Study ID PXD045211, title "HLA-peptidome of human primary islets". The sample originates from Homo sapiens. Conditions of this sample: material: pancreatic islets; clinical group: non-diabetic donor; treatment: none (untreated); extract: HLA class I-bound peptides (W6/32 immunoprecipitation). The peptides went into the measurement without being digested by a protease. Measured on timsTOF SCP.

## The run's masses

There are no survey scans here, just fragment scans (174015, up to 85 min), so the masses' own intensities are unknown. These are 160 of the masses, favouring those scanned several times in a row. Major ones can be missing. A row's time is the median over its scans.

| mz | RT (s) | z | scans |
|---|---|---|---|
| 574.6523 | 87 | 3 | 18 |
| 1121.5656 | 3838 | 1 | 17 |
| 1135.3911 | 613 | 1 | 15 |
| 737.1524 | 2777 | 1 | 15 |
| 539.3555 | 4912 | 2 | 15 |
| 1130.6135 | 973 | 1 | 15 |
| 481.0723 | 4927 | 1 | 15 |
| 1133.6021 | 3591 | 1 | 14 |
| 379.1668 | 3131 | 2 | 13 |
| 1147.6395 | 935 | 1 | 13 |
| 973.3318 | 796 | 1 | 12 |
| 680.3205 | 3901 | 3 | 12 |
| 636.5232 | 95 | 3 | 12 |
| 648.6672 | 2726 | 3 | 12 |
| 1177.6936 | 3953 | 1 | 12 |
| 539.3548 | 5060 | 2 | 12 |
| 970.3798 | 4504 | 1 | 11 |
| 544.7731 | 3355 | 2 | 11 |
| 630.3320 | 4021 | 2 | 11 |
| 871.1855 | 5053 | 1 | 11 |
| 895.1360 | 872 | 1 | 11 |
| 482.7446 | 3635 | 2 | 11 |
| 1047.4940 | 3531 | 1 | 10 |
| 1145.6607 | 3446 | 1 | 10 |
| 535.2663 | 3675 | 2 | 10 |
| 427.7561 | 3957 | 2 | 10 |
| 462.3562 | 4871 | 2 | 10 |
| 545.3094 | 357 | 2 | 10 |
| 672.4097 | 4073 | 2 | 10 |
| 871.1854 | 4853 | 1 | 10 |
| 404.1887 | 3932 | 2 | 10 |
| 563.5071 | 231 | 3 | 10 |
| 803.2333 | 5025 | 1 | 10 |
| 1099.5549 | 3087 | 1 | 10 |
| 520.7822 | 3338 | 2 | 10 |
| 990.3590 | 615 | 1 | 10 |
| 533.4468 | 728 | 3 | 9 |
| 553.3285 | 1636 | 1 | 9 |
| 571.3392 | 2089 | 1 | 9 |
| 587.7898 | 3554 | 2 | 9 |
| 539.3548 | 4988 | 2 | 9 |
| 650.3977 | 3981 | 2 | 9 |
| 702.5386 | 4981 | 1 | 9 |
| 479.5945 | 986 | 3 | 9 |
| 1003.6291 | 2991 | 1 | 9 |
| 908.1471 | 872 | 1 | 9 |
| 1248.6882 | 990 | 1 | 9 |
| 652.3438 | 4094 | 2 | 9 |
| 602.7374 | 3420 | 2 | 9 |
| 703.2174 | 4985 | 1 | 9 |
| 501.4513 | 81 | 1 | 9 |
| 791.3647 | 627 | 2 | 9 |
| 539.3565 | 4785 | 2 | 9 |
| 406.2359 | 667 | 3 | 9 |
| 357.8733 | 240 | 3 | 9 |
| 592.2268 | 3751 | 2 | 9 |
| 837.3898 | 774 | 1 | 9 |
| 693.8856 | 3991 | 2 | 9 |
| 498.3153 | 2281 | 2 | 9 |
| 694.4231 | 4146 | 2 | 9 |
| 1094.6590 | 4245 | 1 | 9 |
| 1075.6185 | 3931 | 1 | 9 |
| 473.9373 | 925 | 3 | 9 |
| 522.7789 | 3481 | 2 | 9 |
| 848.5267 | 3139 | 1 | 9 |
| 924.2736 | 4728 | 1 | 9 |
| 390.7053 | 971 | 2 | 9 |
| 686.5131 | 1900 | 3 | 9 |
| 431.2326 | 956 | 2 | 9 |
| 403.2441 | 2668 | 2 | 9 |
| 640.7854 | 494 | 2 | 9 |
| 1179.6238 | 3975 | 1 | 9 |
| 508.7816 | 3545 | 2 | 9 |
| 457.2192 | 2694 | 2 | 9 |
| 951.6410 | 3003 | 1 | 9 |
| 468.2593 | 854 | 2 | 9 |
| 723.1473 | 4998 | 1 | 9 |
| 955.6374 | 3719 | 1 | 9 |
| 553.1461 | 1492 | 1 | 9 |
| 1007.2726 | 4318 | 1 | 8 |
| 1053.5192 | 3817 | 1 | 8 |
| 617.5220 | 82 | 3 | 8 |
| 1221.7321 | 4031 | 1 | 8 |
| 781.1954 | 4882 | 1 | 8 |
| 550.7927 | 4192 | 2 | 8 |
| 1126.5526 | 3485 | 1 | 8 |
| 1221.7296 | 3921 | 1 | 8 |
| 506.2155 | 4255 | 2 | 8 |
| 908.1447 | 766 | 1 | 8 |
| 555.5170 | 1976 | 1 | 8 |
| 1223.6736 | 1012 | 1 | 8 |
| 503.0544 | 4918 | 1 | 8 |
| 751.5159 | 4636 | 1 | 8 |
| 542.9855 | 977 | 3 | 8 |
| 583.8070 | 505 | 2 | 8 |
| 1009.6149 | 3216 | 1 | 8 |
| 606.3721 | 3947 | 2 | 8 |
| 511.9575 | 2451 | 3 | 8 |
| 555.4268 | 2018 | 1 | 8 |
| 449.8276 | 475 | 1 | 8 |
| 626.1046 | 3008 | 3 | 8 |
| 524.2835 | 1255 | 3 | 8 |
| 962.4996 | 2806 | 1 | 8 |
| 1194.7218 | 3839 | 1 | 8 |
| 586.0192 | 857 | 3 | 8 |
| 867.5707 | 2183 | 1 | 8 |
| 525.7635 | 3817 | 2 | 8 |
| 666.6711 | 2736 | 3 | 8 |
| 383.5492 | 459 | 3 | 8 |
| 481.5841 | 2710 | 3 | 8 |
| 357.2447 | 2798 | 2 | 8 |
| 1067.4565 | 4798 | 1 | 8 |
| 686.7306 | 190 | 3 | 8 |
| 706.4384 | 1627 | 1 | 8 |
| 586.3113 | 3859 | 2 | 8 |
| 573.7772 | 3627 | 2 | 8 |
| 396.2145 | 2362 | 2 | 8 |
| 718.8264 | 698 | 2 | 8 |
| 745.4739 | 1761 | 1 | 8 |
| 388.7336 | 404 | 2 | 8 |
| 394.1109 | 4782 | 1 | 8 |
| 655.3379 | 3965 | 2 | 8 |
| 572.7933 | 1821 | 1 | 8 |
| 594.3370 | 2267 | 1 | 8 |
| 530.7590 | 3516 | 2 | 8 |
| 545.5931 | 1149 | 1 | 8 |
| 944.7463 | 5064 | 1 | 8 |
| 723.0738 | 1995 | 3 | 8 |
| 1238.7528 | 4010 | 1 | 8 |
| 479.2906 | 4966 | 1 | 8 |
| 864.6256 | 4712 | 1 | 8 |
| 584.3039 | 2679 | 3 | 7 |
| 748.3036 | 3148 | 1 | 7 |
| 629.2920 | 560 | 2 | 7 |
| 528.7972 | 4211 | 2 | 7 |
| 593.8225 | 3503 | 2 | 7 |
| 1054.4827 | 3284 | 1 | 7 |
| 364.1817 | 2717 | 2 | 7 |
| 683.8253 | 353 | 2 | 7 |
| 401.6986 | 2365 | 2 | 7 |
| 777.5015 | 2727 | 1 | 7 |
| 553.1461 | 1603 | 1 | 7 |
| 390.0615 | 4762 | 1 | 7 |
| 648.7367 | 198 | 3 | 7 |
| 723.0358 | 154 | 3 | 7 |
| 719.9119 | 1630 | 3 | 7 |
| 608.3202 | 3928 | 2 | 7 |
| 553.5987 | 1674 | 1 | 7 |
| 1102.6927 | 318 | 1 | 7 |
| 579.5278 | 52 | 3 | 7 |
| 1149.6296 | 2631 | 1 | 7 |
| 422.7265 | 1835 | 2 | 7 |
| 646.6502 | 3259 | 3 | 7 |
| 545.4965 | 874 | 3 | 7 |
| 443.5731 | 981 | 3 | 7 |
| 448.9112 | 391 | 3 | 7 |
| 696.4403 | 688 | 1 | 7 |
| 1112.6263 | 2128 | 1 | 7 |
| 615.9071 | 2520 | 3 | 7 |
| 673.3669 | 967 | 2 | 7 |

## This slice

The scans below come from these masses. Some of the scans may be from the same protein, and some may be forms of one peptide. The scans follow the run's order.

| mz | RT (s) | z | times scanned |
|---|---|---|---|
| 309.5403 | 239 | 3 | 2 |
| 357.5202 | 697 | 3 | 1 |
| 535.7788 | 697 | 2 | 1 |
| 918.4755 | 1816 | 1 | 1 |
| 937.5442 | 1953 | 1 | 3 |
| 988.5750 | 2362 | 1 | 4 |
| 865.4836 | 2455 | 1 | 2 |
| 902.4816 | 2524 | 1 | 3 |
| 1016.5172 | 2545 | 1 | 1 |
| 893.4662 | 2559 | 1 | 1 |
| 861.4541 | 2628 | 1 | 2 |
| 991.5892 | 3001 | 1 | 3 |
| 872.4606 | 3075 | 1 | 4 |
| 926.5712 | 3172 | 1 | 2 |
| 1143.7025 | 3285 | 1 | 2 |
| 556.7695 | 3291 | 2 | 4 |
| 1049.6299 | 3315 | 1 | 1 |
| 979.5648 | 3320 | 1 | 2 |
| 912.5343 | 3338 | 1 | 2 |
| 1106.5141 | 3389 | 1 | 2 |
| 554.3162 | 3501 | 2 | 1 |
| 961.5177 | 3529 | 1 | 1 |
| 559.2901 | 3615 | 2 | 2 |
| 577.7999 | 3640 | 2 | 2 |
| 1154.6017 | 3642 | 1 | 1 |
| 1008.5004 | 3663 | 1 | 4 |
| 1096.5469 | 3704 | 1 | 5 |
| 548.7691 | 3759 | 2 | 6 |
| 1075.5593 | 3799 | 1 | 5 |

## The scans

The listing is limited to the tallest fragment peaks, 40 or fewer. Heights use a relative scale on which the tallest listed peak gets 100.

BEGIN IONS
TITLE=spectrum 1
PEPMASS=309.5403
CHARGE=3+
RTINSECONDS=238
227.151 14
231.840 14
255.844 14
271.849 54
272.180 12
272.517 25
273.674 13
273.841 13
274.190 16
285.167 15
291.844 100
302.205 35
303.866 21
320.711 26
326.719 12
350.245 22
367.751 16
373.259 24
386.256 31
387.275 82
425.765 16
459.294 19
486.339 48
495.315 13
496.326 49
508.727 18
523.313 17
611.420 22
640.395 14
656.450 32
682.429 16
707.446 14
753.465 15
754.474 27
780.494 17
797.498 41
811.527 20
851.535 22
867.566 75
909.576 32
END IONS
Peptide: no peptide assigned

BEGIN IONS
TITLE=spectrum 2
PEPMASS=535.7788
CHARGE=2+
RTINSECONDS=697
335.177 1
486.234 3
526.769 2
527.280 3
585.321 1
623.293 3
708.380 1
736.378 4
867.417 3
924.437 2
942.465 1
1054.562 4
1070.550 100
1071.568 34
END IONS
Peptide: RVDDHLMGK
Conf.: highly likely, 90%
Runners-up: n/a
From: Luc7-like protein 3 (LUC7L3, O95232)
Peaks accounted for: 1070.550 [p] | 1071.568 [p 13C] | 736.378 [b6] | 623.293 [b5] | 486.234 [b4] | 867.417 [b7] | 526.769 [p-18^2+] | 924.437 [b8] | 335.177 [y3] | 585.321 [y5] | 708.380 [a6]

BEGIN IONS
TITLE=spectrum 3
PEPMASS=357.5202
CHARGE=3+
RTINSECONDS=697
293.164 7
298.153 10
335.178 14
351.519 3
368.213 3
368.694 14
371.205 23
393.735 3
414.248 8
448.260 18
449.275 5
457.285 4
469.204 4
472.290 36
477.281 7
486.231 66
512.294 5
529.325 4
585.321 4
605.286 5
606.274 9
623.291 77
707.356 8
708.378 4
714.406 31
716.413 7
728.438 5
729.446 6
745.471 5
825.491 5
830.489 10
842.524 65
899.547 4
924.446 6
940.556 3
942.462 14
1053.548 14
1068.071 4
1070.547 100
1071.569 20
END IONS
Same neutral mass as scan 2, at another charge and at about the same time. Recurring here: scan 2's b4, b5, b8, y3 and y5.
Peptide: RVDDHLMGK
Conf.: almost certain, 99%
Runners-up: n/a
From: Luc7-like protein 3 (LUC7L3, O95232)
Peaks accounted for: 1070.547 [p] | 623.291 [b5] | 486.231 [b4] | 371.205 [b3] | 448.260 [y4] | 335.178 [y3] | 368.694 [b6^2+] | 606.274 [b5-17] | 293.164 [y5^2+] | 924.446 [b8] | 605.286 [b5-18] | 469.204 [b4-17] | 585.321 [y5] | 351.519 [p-18^3+]

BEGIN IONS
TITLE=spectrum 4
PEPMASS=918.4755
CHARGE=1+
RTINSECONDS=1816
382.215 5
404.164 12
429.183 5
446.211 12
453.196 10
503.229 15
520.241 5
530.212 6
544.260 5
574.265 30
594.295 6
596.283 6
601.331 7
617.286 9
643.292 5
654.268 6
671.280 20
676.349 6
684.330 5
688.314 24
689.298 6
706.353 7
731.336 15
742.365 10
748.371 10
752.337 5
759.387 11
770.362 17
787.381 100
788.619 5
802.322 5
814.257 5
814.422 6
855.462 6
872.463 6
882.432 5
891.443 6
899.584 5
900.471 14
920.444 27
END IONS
Peptide: AVM(ox)QGANVL
Conf.: almost certain, 99%
Runners-up: n/a
From: DAZ-associated protein 2 (DAZAP2, Q15038)
Peaks accounted for: 787.381 [b8] | 574.265 [b6] | 688.314 [b7] | 671.280 [b7-17] | 770.362 [b8-17] | 503.229 [b5] | 731.336 [y7-17] | 900.471 [p-18] | 404.164 [int(M(ox)QGA)] | 446.211 [b4] | 759.387 [a8] | 748.371 [y7] | 601.331 [y6] | 382.215 [b4-64] | 429.183 [b4-17]

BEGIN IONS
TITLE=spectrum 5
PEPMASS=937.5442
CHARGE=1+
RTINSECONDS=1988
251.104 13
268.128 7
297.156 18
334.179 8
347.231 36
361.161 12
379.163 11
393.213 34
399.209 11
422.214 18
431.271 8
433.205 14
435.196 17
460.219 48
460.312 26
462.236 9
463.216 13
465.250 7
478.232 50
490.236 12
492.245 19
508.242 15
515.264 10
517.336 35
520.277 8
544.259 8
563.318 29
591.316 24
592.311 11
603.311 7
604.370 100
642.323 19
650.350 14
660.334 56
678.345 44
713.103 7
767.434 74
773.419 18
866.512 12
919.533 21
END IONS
Peptide: AVYSGISLK
Conf.: almost certain, 99%
Runners-up: n/a
From: Unhealthy ribosome biogenesis protein 2 homolog (URB2, Q14146)
Peaks accounted for: 604.370 [y6] | 767.434 [y7] | 660.334 [b7-18] | 478.232 [b5] | 460.219 [b5-18] | 678.345 [b7] | 347.231 [y3] | 517.336 [y5] | 563.318 [a6] | 460.312 [y4] | 591.316 [b6] | 919.533 [p-18] | 773.419 [b8-18] | 650.350 [a7] | 251.104 [int(YS)] | 866.512 [y8] | 592.311 [b6 13C] | 334.179 [b3]

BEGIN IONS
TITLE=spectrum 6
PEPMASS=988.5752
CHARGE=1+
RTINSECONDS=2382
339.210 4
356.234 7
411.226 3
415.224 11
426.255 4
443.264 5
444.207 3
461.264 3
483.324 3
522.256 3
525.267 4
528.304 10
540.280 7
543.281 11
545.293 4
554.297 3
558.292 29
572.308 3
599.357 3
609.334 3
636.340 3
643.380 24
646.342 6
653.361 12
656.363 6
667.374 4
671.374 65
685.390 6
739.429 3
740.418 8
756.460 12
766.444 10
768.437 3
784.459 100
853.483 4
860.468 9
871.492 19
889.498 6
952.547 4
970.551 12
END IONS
Peptide: KQVSDLISV
Conf.: almost certain, 99%
Runners-up: n/a
From: Probable ATP-dependent RNA helicase DDX5 (DDX5, P17844)
Peaks accounted for: 784.459 [b7] | 671.374 [b6] | 558.292 [b5] | 643.380 [a6] | 871.492 [b8] | 970.551 [p-18] | 653.361 [b6-18] | 756.460 [a7] | 415.224 [int(VSDL)] | 528.304 [y5-18] | 766.444 [b7-18] | 860.468 [y8] | 540.280 [b5-18] | 356.234 [b3] | 443.264 [b4] | 853.483 [b8-18]

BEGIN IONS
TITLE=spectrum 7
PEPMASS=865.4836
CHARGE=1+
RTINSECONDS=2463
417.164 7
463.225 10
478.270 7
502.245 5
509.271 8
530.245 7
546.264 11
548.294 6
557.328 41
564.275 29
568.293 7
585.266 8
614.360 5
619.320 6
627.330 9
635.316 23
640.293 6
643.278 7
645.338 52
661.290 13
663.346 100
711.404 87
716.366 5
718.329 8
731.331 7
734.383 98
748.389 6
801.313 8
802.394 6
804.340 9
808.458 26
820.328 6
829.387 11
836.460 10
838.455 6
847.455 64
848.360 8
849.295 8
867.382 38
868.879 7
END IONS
Peptide: GPPGPGTVAL
Conf.: almost certain, 99%
Runners-up: n/a
From: Zinc finger and BTB domain-containing protein 47 (ZBTB47, Q9UFB7)
Peaks accounted for: 663.346 [b8] | 734.383 [b9] | 711.404 [y8] | 847.455 [p-18] | 645.338 [b8-18] | 557.328 [y6] | 564.275 [b7] | 808.458 [y9] | 546.264 [b7-18] | 463.225 [b6] | 509.271 [int(PGPGTV)] | 716.366 [b9-18] | 614.360 [y7]

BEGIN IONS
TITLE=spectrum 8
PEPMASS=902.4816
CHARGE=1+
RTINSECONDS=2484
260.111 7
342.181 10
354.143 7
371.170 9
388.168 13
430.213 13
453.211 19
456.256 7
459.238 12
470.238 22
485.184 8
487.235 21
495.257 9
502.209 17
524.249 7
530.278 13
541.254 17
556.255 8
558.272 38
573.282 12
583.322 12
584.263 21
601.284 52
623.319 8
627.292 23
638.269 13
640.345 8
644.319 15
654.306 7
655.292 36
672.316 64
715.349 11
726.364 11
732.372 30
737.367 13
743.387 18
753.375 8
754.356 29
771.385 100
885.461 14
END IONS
Against scan 4, the neutral mass is about 15.99 Da lighter. Moved by the same mass: scan 4's b4 to 430.213, b5 to 487.235, b6 to 558.272, b7 to 672.316, b8 to 771.385.
Peptide: AVMQGANVL
Conf.: almost certain, 99%
Runners-up: n/a
From: DAZ-associated protein 2 (DAZAP2, Q15038)
Peaks accounted for: 771.385 [b8] | 672.316 [b7] | 558.272 [b6] | 655.292 [b7-17] | 732.372 [y7] | 754.356 [b8-17] | 487.235 [b5] | 743.387 [a8] | 644.319 [a7] | 885.461 [p-17] | 388.168 [int(MQGA)] | 530.278 [a6] | 430.213 [b4] | 459.238 [a5] | 715.349 [y7-17] | 342.181 [int(GANV)] | 371.170 [int(QGAN)] | 753.375 [b8-18] | 654.306 [b7-18] | 260.111 [int(MQ)]

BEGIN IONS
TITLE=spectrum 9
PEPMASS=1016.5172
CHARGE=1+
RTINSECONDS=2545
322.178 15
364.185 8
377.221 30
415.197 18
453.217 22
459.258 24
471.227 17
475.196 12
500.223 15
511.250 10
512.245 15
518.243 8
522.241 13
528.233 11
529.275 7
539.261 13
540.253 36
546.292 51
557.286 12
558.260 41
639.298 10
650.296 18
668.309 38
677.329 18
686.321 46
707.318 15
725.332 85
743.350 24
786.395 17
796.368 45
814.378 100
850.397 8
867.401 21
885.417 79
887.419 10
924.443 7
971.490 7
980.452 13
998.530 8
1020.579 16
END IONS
Peptide: EPIMSQGAAL
Conf.: almost certain, 99%
Runners-up: n/a
From: Protein O-GlcNAcase (OGA, O60502)
Peaks accounted for: 814.378 [b8] | 725.332 [b7-18] | 885.417 [b9] | 546.292 [y6] | 686.321 [b6] | 796.368 [b8-18] | 558.260 [b5] | 668.309 [b6-18] | 540.253 [b5-18] | 743.350 [b7] | 459.258 [y5] | 867.401 [b9-18] | 677.329 [y7] | 786.395 [a8] | 471.227 [b4] | 557.286 [int(PIMSQ)]

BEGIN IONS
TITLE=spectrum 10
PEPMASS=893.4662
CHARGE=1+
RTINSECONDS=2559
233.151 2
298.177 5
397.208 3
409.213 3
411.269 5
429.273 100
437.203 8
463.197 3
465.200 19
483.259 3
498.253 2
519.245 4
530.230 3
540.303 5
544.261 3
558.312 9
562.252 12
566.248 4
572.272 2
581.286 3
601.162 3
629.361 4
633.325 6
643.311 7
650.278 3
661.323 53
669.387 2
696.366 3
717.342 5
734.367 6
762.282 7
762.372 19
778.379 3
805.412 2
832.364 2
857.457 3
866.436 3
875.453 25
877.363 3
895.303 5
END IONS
Peptide: YTAEPVTL
Conf.: almost certain, 99%
Runners-up: n/a
From: Protein O-GlcNAcase (OGA, O60502)
Peaks accounted for: 429.273 [y4] | 661.323 [b6] | 875.453 [p-18] | 465.200 [b4] | 762.372 [b7] | 562.252 [b5] | 558.312 [y5] | 437.203 [a4] | 643.311 [b6-18] | 734.367 [a7] | 633.325 [a6] | 298.177 [int(PVT)] | 411.269 [y4-18] | 540.303 [y5-18] | 397.208 [int(AEPV)] | 233.151 [y2]

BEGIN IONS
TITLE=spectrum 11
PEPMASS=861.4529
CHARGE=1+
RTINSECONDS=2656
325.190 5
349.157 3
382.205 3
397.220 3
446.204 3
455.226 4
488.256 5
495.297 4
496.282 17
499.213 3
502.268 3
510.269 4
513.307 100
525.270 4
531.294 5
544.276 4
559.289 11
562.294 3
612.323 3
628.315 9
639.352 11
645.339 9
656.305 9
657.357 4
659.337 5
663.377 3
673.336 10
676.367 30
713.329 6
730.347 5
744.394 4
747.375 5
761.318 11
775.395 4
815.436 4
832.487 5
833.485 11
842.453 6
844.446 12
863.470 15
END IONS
Peptide: GQYPLNGI
Conf.: almost certain, 99%
Runners-up: n/a
From: Bromodomain adjacent to zinc finger domain protein 2A (BAZ2A, Q9UIF9)
Peaks accounted for: 513.307 [y5] | 676.367 [y6] | 496.282 [y5-17] | 844.446 [p-17] | 559.289 [b5] | 673.336 [b6] | 656.305 [b6-17] | 645.339 [a6] | 713.329 [b7-17] | 659.337 [y6-17] | 488.256 [int(YPLN)] | 531.294 [a5] | 325.190 [int(PLN)] | 730.347 [b7] | 382.205 [int(PLNG)] | 349.157 [b3] | 502.268 [int(QYPL)] | 446.204 [b4]

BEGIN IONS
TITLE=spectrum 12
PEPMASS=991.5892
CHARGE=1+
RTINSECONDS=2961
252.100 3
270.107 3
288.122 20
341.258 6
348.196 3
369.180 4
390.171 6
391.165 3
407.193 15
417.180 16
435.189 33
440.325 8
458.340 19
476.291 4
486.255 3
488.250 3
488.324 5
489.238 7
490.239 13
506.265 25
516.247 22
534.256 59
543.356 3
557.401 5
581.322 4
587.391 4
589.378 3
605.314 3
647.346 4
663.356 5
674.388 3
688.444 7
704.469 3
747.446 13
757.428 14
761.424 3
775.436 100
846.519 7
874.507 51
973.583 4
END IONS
Peptide: GETFVKLVV
Conf.: almost certain, 99%
Runners-up: n/a
From: Dedicator of cytokinesis protein 1 (DOCK1, Q14185)
Peaks accounted for: 775.436 [b7] | 534.256 [b5] | 874.507 [b8] | 435.189 [b4] | 506.265 [a5] | 516.247 [b5-18] | 288.122 [b3] | 458.340 [y4] | 417.180 [b4-18] | 407.193 [a4] | 757.428 [b7-18] | 747.446 [a7] | 440.325 [y4-18] | 846.519 [a8] | 341.258 [int(VKL)] | 557.401 [y5] | 488.324 [int(FVKL)] | 973.583 [p-18] | 476.291 [int(TFVK)] | 348.196 [int(TFV)] | 704.469 [y6]

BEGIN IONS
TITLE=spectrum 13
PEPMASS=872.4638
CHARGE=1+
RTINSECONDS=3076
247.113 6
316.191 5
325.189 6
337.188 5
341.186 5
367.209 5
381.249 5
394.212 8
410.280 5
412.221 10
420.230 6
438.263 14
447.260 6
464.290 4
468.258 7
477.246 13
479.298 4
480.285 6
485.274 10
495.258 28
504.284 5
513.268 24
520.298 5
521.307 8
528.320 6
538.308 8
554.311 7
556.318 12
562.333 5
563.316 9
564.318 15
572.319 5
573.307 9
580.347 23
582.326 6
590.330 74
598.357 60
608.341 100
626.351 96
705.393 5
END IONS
Peptide: GPLGSTIPM
Conf.: almost certain, 99%
Runners-up: n/a
From: DAZ-associated protein 2 (DAZAP2, Q15038)
Peaks accounted for: 608.341 [b7-18] | 626.351 [b7] | 598.357 [a7] | 495.258 [b6-18] | 513.268 [b6] | 412.221 [b5] | 485.274 [a6] | 394.212 [b5-18] | 325.189 [b4] | 247.113 [y2] | 705.393 [b8-18]

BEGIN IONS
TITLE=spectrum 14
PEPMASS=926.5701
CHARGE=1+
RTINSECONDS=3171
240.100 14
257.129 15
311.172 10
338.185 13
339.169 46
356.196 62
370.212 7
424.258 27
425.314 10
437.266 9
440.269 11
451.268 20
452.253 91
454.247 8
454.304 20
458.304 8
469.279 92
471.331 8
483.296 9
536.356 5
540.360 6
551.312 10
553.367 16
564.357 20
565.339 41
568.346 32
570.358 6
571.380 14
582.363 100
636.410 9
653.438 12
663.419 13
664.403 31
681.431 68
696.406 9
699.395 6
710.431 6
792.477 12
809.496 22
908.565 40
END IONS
Peptide: QQVILVQV
Conf.: almost certain, 99%
Runners-up: n/a
From: Fibronectin type III domain-containing protein 3B (FNDC3B, Q53EP0) (or a close relative)
Peaks accounted for: 582.363 [b5] | 469.279 [b4] | 452.253 [b4-17] | 681.431 [b6] | 356.196 [b3] | 565.339 [b5-17] | 908.565 [p-18] | 664.403 [b6-17] | 809.496 [b7] | 454.304 [int(QVIL)] | 564.357 [b5-18] | 451.268 [b4-18] | 257.129 [b2] | 571.380 [y5] | 663.419 [b6-18] | 653.438 [y6-17] | 792.477 [b7-17] | 425.314 [int(VILV)] | 458.304 [y4]

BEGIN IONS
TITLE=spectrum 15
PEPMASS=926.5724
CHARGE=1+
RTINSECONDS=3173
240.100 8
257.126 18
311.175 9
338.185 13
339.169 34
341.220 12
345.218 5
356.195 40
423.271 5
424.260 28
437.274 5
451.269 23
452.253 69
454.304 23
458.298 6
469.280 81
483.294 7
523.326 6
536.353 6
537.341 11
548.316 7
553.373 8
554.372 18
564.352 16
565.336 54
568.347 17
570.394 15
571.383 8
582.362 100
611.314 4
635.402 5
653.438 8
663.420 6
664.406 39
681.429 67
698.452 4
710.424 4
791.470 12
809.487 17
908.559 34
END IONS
Same precursor as scan 14 and at about the same time. Shared peaks include scan 14's b2, b3, b4, b5, b6, b7, y4 and y5.
Peptide: QQVILVQV
Conf.: almost certain, 99%
Runners-up: n/a
From: Fibronectin type III domain-containing protein 3B (FNDC3B, Q53EP0) (or a close relative)
Peaks accounted for: 582.362 [b5] | 469.280 [b4] | 452.253 [b4-17] | 681.429 [b6] | 565.336 [b5-17] | 356.195 [b3] | 664.406 [b6-17] | 908.559 [p-18] | 451.269 [b4-18] | 454.304 [int(QVIL)] | 554.372 [a5] | 257.126 [b2] | 809.487 [b7] | 564.352 [b5-18] | 791.470 [b7-18] | 341.220 [int(QVI)] | 571.383 [y5] | 653.438 [y6-17] | 663.420 [b6-18] | 458.298 [y4] | 345.218 [y3]

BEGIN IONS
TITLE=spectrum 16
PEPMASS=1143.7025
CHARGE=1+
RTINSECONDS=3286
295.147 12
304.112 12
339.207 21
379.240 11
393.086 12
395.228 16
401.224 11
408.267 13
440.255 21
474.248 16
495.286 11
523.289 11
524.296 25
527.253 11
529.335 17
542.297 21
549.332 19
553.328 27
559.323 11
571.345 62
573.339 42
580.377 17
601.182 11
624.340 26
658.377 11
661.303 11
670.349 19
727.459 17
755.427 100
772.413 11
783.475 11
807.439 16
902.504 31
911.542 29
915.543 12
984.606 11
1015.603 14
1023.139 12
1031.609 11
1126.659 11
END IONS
Peptide: KLFPSPLQTL
Conf.: highly likely, 90%
Runners-up: n/a
From: Adenylate cyclase type 5 (ADCY5, O95622)
Peaks accounted for: 755.427 [y7] | 571.345 [y5] | 573.339 [b5] | 902.504 [y8] | 911.542 [b8] | 553.328 [y5-18] | 624.340 [int(PSPLQT)] | 440.255 [int(PLQT)] | 339.207 [int(PLQ)] | 395.228 [int(PSPL)] | 523.289 [int(PSPLQ)] | 783.475 [b7] | 658.377 [y6] | 1126.659 [p-17]

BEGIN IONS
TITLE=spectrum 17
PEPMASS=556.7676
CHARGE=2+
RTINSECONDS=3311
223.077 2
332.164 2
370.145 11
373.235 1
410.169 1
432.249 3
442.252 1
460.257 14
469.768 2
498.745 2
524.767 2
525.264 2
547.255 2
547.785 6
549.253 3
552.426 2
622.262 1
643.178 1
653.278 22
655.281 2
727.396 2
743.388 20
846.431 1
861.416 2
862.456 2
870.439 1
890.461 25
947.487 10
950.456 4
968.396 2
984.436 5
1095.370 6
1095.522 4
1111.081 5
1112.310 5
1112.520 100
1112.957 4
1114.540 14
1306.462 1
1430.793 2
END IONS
Peptide: KPSFPWFGM(ox)
Conf.: almost certain, 99%
Runners-up: n/a
From: Pantothenate kinase 3 (PANK3, Q9H999)
Peaks accounted for: 1112.520 [p] | 890.461 [b7] | 653.278 [y5] | 743.388 [b6] | 460.257 [b4] | 370.145 [y3] | 947.487 [b8] | 984.436 [y8] | 525.264 [p-64^2+ 13C] | 524.767 [p-64^2+] | 332.164 [int(PSF)] | 862.456 [a7] | 223.077 [y2] | 442.252 [b4-18]

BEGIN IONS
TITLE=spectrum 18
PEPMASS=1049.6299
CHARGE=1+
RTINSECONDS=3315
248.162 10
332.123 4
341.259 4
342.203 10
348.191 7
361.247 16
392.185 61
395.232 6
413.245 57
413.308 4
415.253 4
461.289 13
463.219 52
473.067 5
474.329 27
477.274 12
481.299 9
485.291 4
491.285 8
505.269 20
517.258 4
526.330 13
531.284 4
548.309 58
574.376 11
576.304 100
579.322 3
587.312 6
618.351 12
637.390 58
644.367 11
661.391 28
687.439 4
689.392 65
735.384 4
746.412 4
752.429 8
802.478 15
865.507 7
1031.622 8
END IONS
Peptide: AILDYLITK
Conf.: almost certain, 99%
Runners-up: n/a
From: Endoribonuclease Dicer (DICER1, Q9UPY3)
Peaks accounted for: 576.304 [b5] | 689.392 [b6] | 392.185 [int(LDY)] | 548.309 [a5] | 637.390 [y5] | 413.245 [b4] | 661.391 [a6] | 474.329 [y4] | 505.269 [int(ILDY)] | 361.247 [y3] | 802.478 [b7] | 248.162 [y2] | 342.203 [int(ILD)] | 491.285 [int(YLIT)] | 1031.622 [p-18] | 752.429 [y6] | 865.507 [y7] | 395.232 [b4-18] | 735.384 [y6-17]

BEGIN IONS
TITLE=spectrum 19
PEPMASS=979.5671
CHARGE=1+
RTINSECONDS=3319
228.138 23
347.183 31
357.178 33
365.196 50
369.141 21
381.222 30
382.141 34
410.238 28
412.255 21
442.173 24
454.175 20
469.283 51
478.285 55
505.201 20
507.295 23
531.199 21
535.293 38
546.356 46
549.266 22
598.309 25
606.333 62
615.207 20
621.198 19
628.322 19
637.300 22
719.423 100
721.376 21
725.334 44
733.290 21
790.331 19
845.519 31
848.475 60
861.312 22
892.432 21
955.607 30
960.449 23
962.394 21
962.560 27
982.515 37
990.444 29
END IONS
Peptide: HINIGALEL
Conf.: almost certain, 99%
Runners-up: n/a
From: Probable ATP-dependent RNA helicase DDX5 (DDX5, P17844)
Peaks accounted for: 719.423 [b7] | 606.333 [b6] | 848.475 [b8] | 478.285 [b4] | 365.196 [b3] | 535.293 [b5] | 962.560 [p-17]

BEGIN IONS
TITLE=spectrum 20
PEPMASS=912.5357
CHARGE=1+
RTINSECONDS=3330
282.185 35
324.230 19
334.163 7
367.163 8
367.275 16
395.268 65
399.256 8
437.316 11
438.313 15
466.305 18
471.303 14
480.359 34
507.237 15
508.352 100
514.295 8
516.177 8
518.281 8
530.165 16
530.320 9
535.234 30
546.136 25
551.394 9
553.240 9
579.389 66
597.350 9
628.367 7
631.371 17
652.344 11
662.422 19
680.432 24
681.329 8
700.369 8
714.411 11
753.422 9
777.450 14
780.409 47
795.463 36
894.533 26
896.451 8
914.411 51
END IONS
Peptide: APILIATDV
Conf.: almost certain, 99%
Runners-up: n/a
From: Probable ATP-dependent RNA helicase DDX5 (DDX5, P17844) (or a close relative)
Peaks accounted for: 508.352 [b5] | 579.389 [b6] | 395.268 [b4] | 795.463 [b8] | 282.185 [b3] | 480.359 [a5] | 894.533 [p-18] | 680.432 [b7] | 662.422 [b7-18] | 324.230 [int(PIL)] | 631.371 [y6] | 367.275 [a4] | 777.450 [b8-18] | 437.316 [int(PILI)] | 551.394 [a6] | 518.281 [y5] | 399.256 [int(LIAT)] | 334.163 [y3]

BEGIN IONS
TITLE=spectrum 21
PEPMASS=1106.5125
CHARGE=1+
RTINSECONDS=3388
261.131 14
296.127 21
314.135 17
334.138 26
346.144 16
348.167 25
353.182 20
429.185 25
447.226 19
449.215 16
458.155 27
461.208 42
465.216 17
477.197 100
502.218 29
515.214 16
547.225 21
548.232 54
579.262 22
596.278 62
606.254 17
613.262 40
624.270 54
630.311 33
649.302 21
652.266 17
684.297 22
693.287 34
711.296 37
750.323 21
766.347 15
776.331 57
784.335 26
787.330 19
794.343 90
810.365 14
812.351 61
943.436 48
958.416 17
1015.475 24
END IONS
Peptide: YPSEFSTYL
Conf.: almost certain, 99%
Runners-up: n/a
From: Casein kinase I isoform epsilon (CSNK1E, P49674)
Peaks accounted for: 477.197 [b4] | 794.343 [b7-18] | 596.278 [a5] | 812.351 [b7] | 624.270 [b5] | 548.232 [int(PSEFS)] | 943.436 [y8] | 461.208 [int(PSEF)] | 711.296 [b6] | 693.287 [b6-18] | 630.311 [y5] | 348.167 [b3] | 296.127 [int(PSE-18)] | 606.254 [b5-18] | 314.135 [int(PSE)] | 261.131 [b2]

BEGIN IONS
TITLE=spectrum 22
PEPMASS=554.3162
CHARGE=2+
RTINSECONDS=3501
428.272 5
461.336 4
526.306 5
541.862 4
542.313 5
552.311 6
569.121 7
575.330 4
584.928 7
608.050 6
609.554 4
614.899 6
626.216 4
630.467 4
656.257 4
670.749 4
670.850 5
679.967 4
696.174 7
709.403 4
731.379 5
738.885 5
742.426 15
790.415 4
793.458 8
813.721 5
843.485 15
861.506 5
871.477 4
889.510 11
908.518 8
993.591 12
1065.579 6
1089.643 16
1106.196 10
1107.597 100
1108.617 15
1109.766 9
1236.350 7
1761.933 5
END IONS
Peptide: SLNKWIFTV
Conf.: highly likely, 90%
Runners-up: n/a
From: Solute carrier family 35 member E4 (SLC35E4, Q6ICL7)
Peaks accounted for: 742.426 [b6] | 889.510 [b7] | 793.458 [y6] | 861.506 [a7] | 871.477 [b7-18]

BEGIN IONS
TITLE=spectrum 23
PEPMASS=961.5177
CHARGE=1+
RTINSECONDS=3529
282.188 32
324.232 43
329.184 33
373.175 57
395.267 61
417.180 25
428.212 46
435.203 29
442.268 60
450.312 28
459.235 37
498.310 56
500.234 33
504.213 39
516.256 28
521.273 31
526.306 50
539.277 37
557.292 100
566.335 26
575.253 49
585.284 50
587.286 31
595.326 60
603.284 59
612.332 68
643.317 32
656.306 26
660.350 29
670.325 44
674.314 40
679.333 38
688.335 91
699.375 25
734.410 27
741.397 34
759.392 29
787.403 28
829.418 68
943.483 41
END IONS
Peptide: ALSGLDMVGV
Conf.: almost certain, 99%
Runners-up: n/a
From: Probable ATP-dependent RNA helicase DDX5 (DDX5, P17844)
Peaks accounted for: 557.292 [b6] | 688.335 [b7] | 442.268 [b5] | 373.175 [int(SGLD)] | 670.325 [b7-18] | 943.483 [p-18] | 459.235 [int(LDMV)] | 539.277 [b6-18] | 329.184 [b4] | 787.403 [b8] | 417.180 [int(GLDM)]

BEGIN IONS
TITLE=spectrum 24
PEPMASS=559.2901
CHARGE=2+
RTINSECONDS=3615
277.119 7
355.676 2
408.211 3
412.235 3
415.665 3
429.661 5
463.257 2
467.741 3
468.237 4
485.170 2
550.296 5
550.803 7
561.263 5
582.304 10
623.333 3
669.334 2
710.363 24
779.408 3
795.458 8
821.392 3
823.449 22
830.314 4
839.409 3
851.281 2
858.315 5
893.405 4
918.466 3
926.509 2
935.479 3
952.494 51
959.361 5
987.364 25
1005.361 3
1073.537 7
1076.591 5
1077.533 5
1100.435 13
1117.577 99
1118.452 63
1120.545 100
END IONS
Peptide: YMISSKIEF
Conf.: almost certain, 98%
Runners-up: n/a
From: Centrosomal protein of 104 kDa (CEP104, O60308)
Peaks accounted for: 1117.577 [p] | 952.494 [b8] | 710.363 [b6] | 823.449 [b7] | 795.458 [a7] | 277.119 [y2-18] | 550.296 [p-18^2+] | 468.237 [b8-17^2+] | 412.235 [b7^2+] | 623.333 [y5] | 935.479 [b8-17] | 408.211 [b3] | 467.741 [b8-18^2+] | 355.676 [b6^2+]

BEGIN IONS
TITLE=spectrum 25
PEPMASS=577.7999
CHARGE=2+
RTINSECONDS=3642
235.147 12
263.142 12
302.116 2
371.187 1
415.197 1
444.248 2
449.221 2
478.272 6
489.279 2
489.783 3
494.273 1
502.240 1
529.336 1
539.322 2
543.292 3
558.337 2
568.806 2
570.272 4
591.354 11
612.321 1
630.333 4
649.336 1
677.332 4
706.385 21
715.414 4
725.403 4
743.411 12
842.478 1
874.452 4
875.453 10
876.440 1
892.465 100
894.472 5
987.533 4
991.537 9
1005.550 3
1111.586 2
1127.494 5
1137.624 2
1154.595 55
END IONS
Peptide: YVWDIKSIM
Conf.: almost certain, 99%
Runners-up: n/a
From: Protein O-GlcNAcase (OGA, O60502)
Peaks accounted for: 892.465 [b7] | 1154.595 [p] | 706.385 [y6] | 235.147 [a2] | 263.142 [b2] | 591.354 [y5] | 991.537 [y8] | 478.272 [y4] | 677.332 [b5] | 987.533 [b8-18] | 874.452 [b7-18] | 1005.550 [b8] | 543.292 [int(WDIK)] | 449.221 [b3] | 444.248 [int(DIKS)] | 568.806 [p-18^2+] | 302.116 [int(WD)] | 415.197 [int(WDI)] | 494.273 [b8-18^2+] | 649.336 [a5]

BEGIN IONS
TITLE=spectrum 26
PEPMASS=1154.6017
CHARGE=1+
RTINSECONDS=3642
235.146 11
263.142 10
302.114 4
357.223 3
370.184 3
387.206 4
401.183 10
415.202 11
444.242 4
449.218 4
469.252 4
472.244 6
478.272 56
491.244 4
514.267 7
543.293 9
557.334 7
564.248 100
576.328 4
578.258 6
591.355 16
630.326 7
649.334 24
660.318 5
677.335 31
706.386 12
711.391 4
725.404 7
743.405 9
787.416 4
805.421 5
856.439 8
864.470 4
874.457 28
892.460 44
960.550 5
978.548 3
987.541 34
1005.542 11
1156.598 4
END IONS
The same neutral mass as scan 25, in a different charge state and at about the same time. Shared peaks include scan 25's b2, b3, b5, b7, b8, y4, y5 and y6.
Peptide: YVWDIKSIM
Conf.: almost certain, 99%
Runners-up: n/a
From: Protein O-GlcNAcase (OGA, O60502)
Peaks accounted for: 564.248 [b4] | 478.272 [y4] | 892.460 [b7] | 987.541 [b8-18] | 677.335 [b5] | 874.457 [b7-18] | 649.334 [a5] | 591.355 [y5] | 706.386 [y6] | 415.202 [int(WDI)] | 1005.542 [b8] | 235.146 [a2] | 263.142 [b2] | 401.183 [int(VWD)] | 543.293 [int(WDIK)] | 514.267 [int(VWDI)] | 805.421 [b6] | 449.218 [b3] | 787.416 [b6-18] | 302.114 [int(WD)] | 444.242 [int(DIKS)] | 864.470 [a7]

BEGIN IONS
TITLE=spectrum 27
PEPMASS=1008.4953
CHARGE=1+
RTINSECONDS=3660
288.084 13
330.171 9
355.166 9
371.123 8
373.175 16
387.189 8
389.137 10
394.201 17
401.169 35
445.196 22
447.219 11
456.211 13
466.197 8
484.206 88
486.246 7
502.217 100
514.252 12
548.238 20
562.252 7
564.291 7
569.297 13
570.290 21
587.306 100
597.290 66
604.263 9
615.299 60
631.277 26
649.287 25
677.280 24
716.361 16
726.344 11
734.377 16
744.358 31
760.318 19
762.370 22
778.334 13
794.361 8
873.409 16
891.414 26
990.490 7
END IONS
Peptide: TIDDGIFEV
Conf.: almost certain, 99%
Runners-up: n/a
From: Heat shock 70 kDa protein 1A (HSPA1A, P0DMV8) (or a close relative)
Peaks accounted for: 502.217 [b5] | 587.306 [a6] | 484.206 [b5-18] | 597.290 [b6-18] | 615.299 [b6] | 401.169 [int(IDDG)] | 744.358 [b7-18] | 891.414 [b8] | 445.196 [b4] | 762.370 [b7] | 394.201 [y3] | 873.409 [b8-18] | 734.377 [a7] | 288.084 [int(DDG)] | 447.219 [int(GIFE)] | 330.171 [b3] | 794.361 [y7] | 990.490 [p-18]

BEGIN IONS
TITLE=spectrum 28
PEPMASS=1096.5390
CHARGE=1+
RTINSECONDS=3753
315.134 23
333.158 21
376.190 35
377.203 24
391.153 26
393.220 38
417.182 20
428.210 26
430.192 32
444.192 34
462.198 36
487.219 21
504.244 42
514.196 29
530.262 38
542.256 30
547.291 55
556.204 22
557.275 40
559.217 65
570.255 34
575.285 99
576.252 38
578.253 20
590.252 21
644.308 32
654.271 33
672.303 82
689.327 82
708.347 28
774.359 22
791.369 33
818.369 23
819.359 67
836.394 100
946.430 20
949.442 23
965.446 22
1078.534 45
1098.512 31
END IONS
Peptide: FLDQANFEL
Conf.: almost certain, 99%
Runners-up: n/a
From: Dedicator of cytokinesis protein 1 (DOCK1, Q14185)
Peaks accounted for: 836.394 [b7] | 575.285 [b5] | 672.303 [b6-17] | 689.327 [b6] | 819.359 [b7-17] | 547.291 [a5] | 1078.534 [p-18] | 504.244 [b4] | 557.275 [b5-18] | 576.252 [y5-17] | 462.198 [int(ANFE)] | 376.190 [b3] | 428.210 [int(LDQA)] | 818.369 [b7-18] | 315.134 [int(DQA)] | 949.442 [y8] | 965.446 [b8] | 487.219 [b4-17] | 333.158 [int(ANF)]

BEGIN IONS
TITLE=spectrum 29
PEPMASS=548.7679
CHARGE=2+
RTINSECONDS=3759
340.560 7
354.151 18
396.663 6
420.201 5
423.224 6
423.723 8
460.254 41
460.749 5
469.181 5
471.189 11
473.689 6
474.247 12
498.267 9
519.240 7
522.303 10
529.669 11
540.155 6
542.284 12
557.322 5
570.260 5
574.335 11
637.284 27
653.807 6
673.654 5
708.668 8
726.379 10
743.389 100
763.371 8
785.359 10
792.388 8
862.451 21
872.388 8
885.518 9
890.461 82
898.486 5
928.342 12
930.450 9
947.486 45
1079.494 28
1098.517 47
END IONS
Compared with scan 17, the neutral mass is about 16.00 Da lighter. Recurring here: that scan's b4, b6, b7 and b8. Moved by the same mass: that scan's y3 to 354.151, y5 to 637.284.
Peptide: KPSFPWFGM
Conf.: almost certain, 99%
Runners-up: n/a
From: Pantothenate kinase 3 (PANK3, Q9H999)
Peaks accounted for: 743.389 [b6] | 890.461 [b7] | 947.486 [b8] | 460.254 [b4] | 637.284 [y5] | 354.151 [y3] | 474.247 [b8^2+] | 930.450 [b8-17] | 557.322 [b5]

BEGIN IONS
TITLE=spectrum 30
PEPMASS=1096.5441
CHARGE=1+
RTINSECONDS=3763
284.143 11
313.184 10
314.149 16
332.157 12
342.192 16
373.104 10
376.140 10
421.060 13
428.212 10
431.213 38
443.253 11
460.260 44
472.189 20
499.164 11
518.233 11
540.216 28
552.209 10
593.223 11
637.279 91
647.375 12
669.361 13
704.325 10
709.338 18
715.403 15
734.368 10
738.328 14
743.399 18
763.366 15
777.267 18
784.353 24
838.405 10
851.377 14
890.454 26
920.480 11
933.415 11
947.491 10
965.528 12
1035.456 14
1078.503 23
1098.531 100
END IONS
The same neutral mass as scan 29, at another charge and at about the same time. Shared peaks include that scan's b4, b6, b7, b8 and y5.
Peptide: KPSFPWFGM
Conf.: almost certain, 99%
Runners-up: n/a
From: Pantothenate kinase 3 (PANK3, Q9H999)
Peaks accounted for: 637.279 [y5] | 460.260 [b4] | 431.213 [int(FPW)] | 540.216 [y4] | 890.454 [b7] | 784.353 [y6] | 1078.503 [p-18] | 743.399 [b6] | 314.149 [int(PSF-18)] | 715.403 [a6] | 332.157 [int(PSF)] | 518.233 [int(SFPW)] | 947.491 [b8] | 313.184 [b3]

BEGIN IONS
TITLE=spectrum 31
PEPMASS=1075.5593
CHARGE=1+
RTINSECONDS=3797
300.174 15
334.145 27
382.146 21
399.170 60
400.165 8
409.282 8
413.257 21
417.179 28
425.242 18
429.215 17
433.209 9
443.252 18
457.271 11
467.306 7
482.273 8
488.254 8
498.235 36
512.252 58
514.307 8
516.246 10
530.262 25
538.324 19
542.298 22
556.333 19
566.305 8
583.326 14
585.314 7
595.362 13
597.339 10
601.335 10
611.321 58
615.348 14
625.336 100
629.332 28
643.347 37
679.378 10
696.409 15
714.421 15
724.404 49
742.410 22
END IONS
Peptide: ILWETVPSM
Conf.: almost certain, 99%
Runners-up: n/a
From: Fibronectin type III domain-containing protein 3B (FNDC3B, Q53EP0)
Peaks accounted for: 625.336 [b5-18] | 399.170 [int(WET-18)] | 724.404 [b6-18] | 643.347 [b5] | 417.179 [int(WET)] | 334.145 [y3] | 530.262 [int(LWET)] | 542.298 [b4] | 742.410 [b6] | 413.257 [b3] | 429.215 [int(LWE)] | 714.421 [a6] | 615.348 [a5] | 516.246 [y5-18] | 433.209 [y4] | 514.307 [a4]

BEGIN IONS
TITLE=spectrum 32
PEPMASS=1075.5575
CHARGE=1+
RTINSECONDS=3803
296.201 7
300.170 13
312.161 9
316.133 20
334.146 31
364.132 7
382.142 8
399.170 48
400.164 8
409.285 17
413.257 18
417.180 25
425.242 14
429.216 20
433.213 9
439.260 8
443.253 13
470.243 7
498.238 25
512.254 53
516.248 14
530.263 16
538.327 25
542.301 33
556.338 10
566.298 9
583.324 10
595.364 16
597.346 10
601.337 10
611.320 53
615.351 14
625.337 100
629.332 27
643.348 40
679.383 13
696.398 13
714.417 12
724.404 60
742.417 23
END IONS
Same precursor as scan 31 and at about the same time. The peaks in common include scan 31's b3, b4, b5, b6, y3 and y4.
Peptide: ILWETVPSM
Conf.: almost certain, 99%
Runners-up: n/a
From: Fibronectin type III domain-containing protein 3B (FNDC3B, Q53EP0)
Peaks accounted for: 625.337 [b5-18] | 724.404 [b6-18] | 399.170 [int(WET-18)] | 643.348 [b5] | 542.301 [b4] | 334.146 [y3] | 417.180 [int(WET)] | 742.417 [b6] | 429.216 [int(LWE)] | 316.133 [y3-18] | 413.257 [b3] | 530.263 [int(LWET)] | 615.351 [a5] | 516.248 [y5-18] | 714.417 [a6] | 433.213 [y4]

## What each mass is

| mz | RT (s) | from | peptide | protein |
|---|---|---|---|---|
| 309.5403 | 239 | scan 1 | unknown | - |
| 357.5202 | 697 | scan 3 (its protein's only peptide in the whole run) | RVDDHLMGK | LUC7L3 (rests on one peptide) |
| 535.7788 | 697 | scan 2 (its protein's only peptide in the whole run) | RVDDHLMGK | LUC7L3 (rests on one peptide) |
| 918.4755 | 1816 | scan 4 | AVM(ox)QGANVL | DAZAP2 |
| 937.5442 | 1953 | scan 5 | AVYSGISLK | URB2 |
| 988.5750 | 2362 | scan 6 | KQVSDLISV | DDX5 |
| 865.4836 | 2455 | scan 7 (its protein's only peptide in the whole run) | GPPGPGTVAL | ZBTB47 (rests on one peptide) |
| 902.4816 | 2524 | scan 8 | AVMQGANVL | DAZAP2 |
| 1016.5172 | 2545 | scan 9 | EPIMSQGAAL | OGA |
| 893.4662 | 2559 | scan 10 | YTAEPVTL | OGA |
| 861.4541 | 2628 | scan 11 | GQYPLNGI | BAZ2A |
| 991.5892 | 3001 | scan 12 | GETFVKLVV | DOCK1 |
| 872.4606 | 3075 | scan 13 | GPLGSTIPM | DAZAP2 |
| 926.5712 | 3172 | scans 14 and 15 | QQVILVQV | FNDC3B (or a close relative) |
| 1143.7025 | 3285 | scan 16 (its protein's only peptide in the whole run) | KLFPSPLQTL | ADCY5 (rests on one peptide) |
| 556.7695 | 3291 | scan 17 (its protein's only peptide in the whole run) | KPSFPWFGM(ox) | PANK3 (rests on one peptide) |
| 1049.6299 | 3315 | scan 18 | AILDYLITK | DICER1 |
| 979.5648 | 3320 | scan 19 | HINIGALEL | DDX5 |
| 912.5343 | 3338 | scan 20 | APILIATDV | DDX5 (or a close relative) |
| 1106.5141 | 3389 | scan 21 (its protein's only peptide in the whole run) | YPSEFSTYL | CSNK1E (rests on one peptide) |
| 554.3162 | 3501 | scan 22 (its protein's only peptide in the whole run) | SLNKWIFTV | SLC35E4 (rests on one peptide) |
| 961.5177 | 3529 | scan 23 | ALSGLDMVGV | DDX5 |
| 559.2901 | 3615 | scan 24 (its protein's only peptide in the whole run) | YMISSKIEF | CEP104 (rests on one peptide) |
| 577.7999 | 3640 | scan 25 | YVWDIKSIM | OGA |
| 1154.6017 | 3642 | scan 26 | YVWDIKSIM | OGA |
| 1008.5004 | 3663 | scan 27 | TIDDGIFEV | HSPA1A (or a close relative) |
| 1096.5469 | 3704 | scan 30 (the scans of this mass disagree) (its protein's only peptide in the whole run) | KPSFPWFGM | PANK3 (rests on one peptide) |
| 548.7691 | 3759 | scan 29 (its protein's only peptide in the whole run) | KPSFPWFGM | PANK3 (rests on one peptide) |
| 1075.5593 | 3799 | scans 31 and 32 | ILWETVPSM | FNDC3B |

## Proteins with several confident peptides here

- Scans 4, 8 and 13: 2 peptides of DAZ-associated protein 2 (DAZAP2, Q15038). These scans cover residues 81-89 and 140-148 of its 168 residues.
- Scans 6, 19, 20 and 23: 4 peptides of Probable ATP-dependent RNA helicase DDX5 (DDX5, P17844). These scans cover residues 128-137, 299-307, 392-400 and 451-459 of its 614 residues. 1 of the peptides could also come from a close relative.
- Scans 9, 10, 25 and 26: 3 peptides of Protein O-GlcNAcase (OGA, O60502). These scans cover residues 435-444, 548-555 and 643-651 of its 916 residues.
- Scans 12 and 28: 2 peptides of Dedicator of cytokinesis protein 1 (DOCK1, Q14185). These scans cover residues 1011-1019 and 1167-1175 of its 1865 residues.
- Scans 14, 15, 31 and 32: 2 peptides of Fibronectin type III domain-containing protein 3B (FNDC3B, Q53EP0). These scans cover residues 36-43 and 1072-1080 of its 1204 residues. 1 of the peptides could also come from a close relative.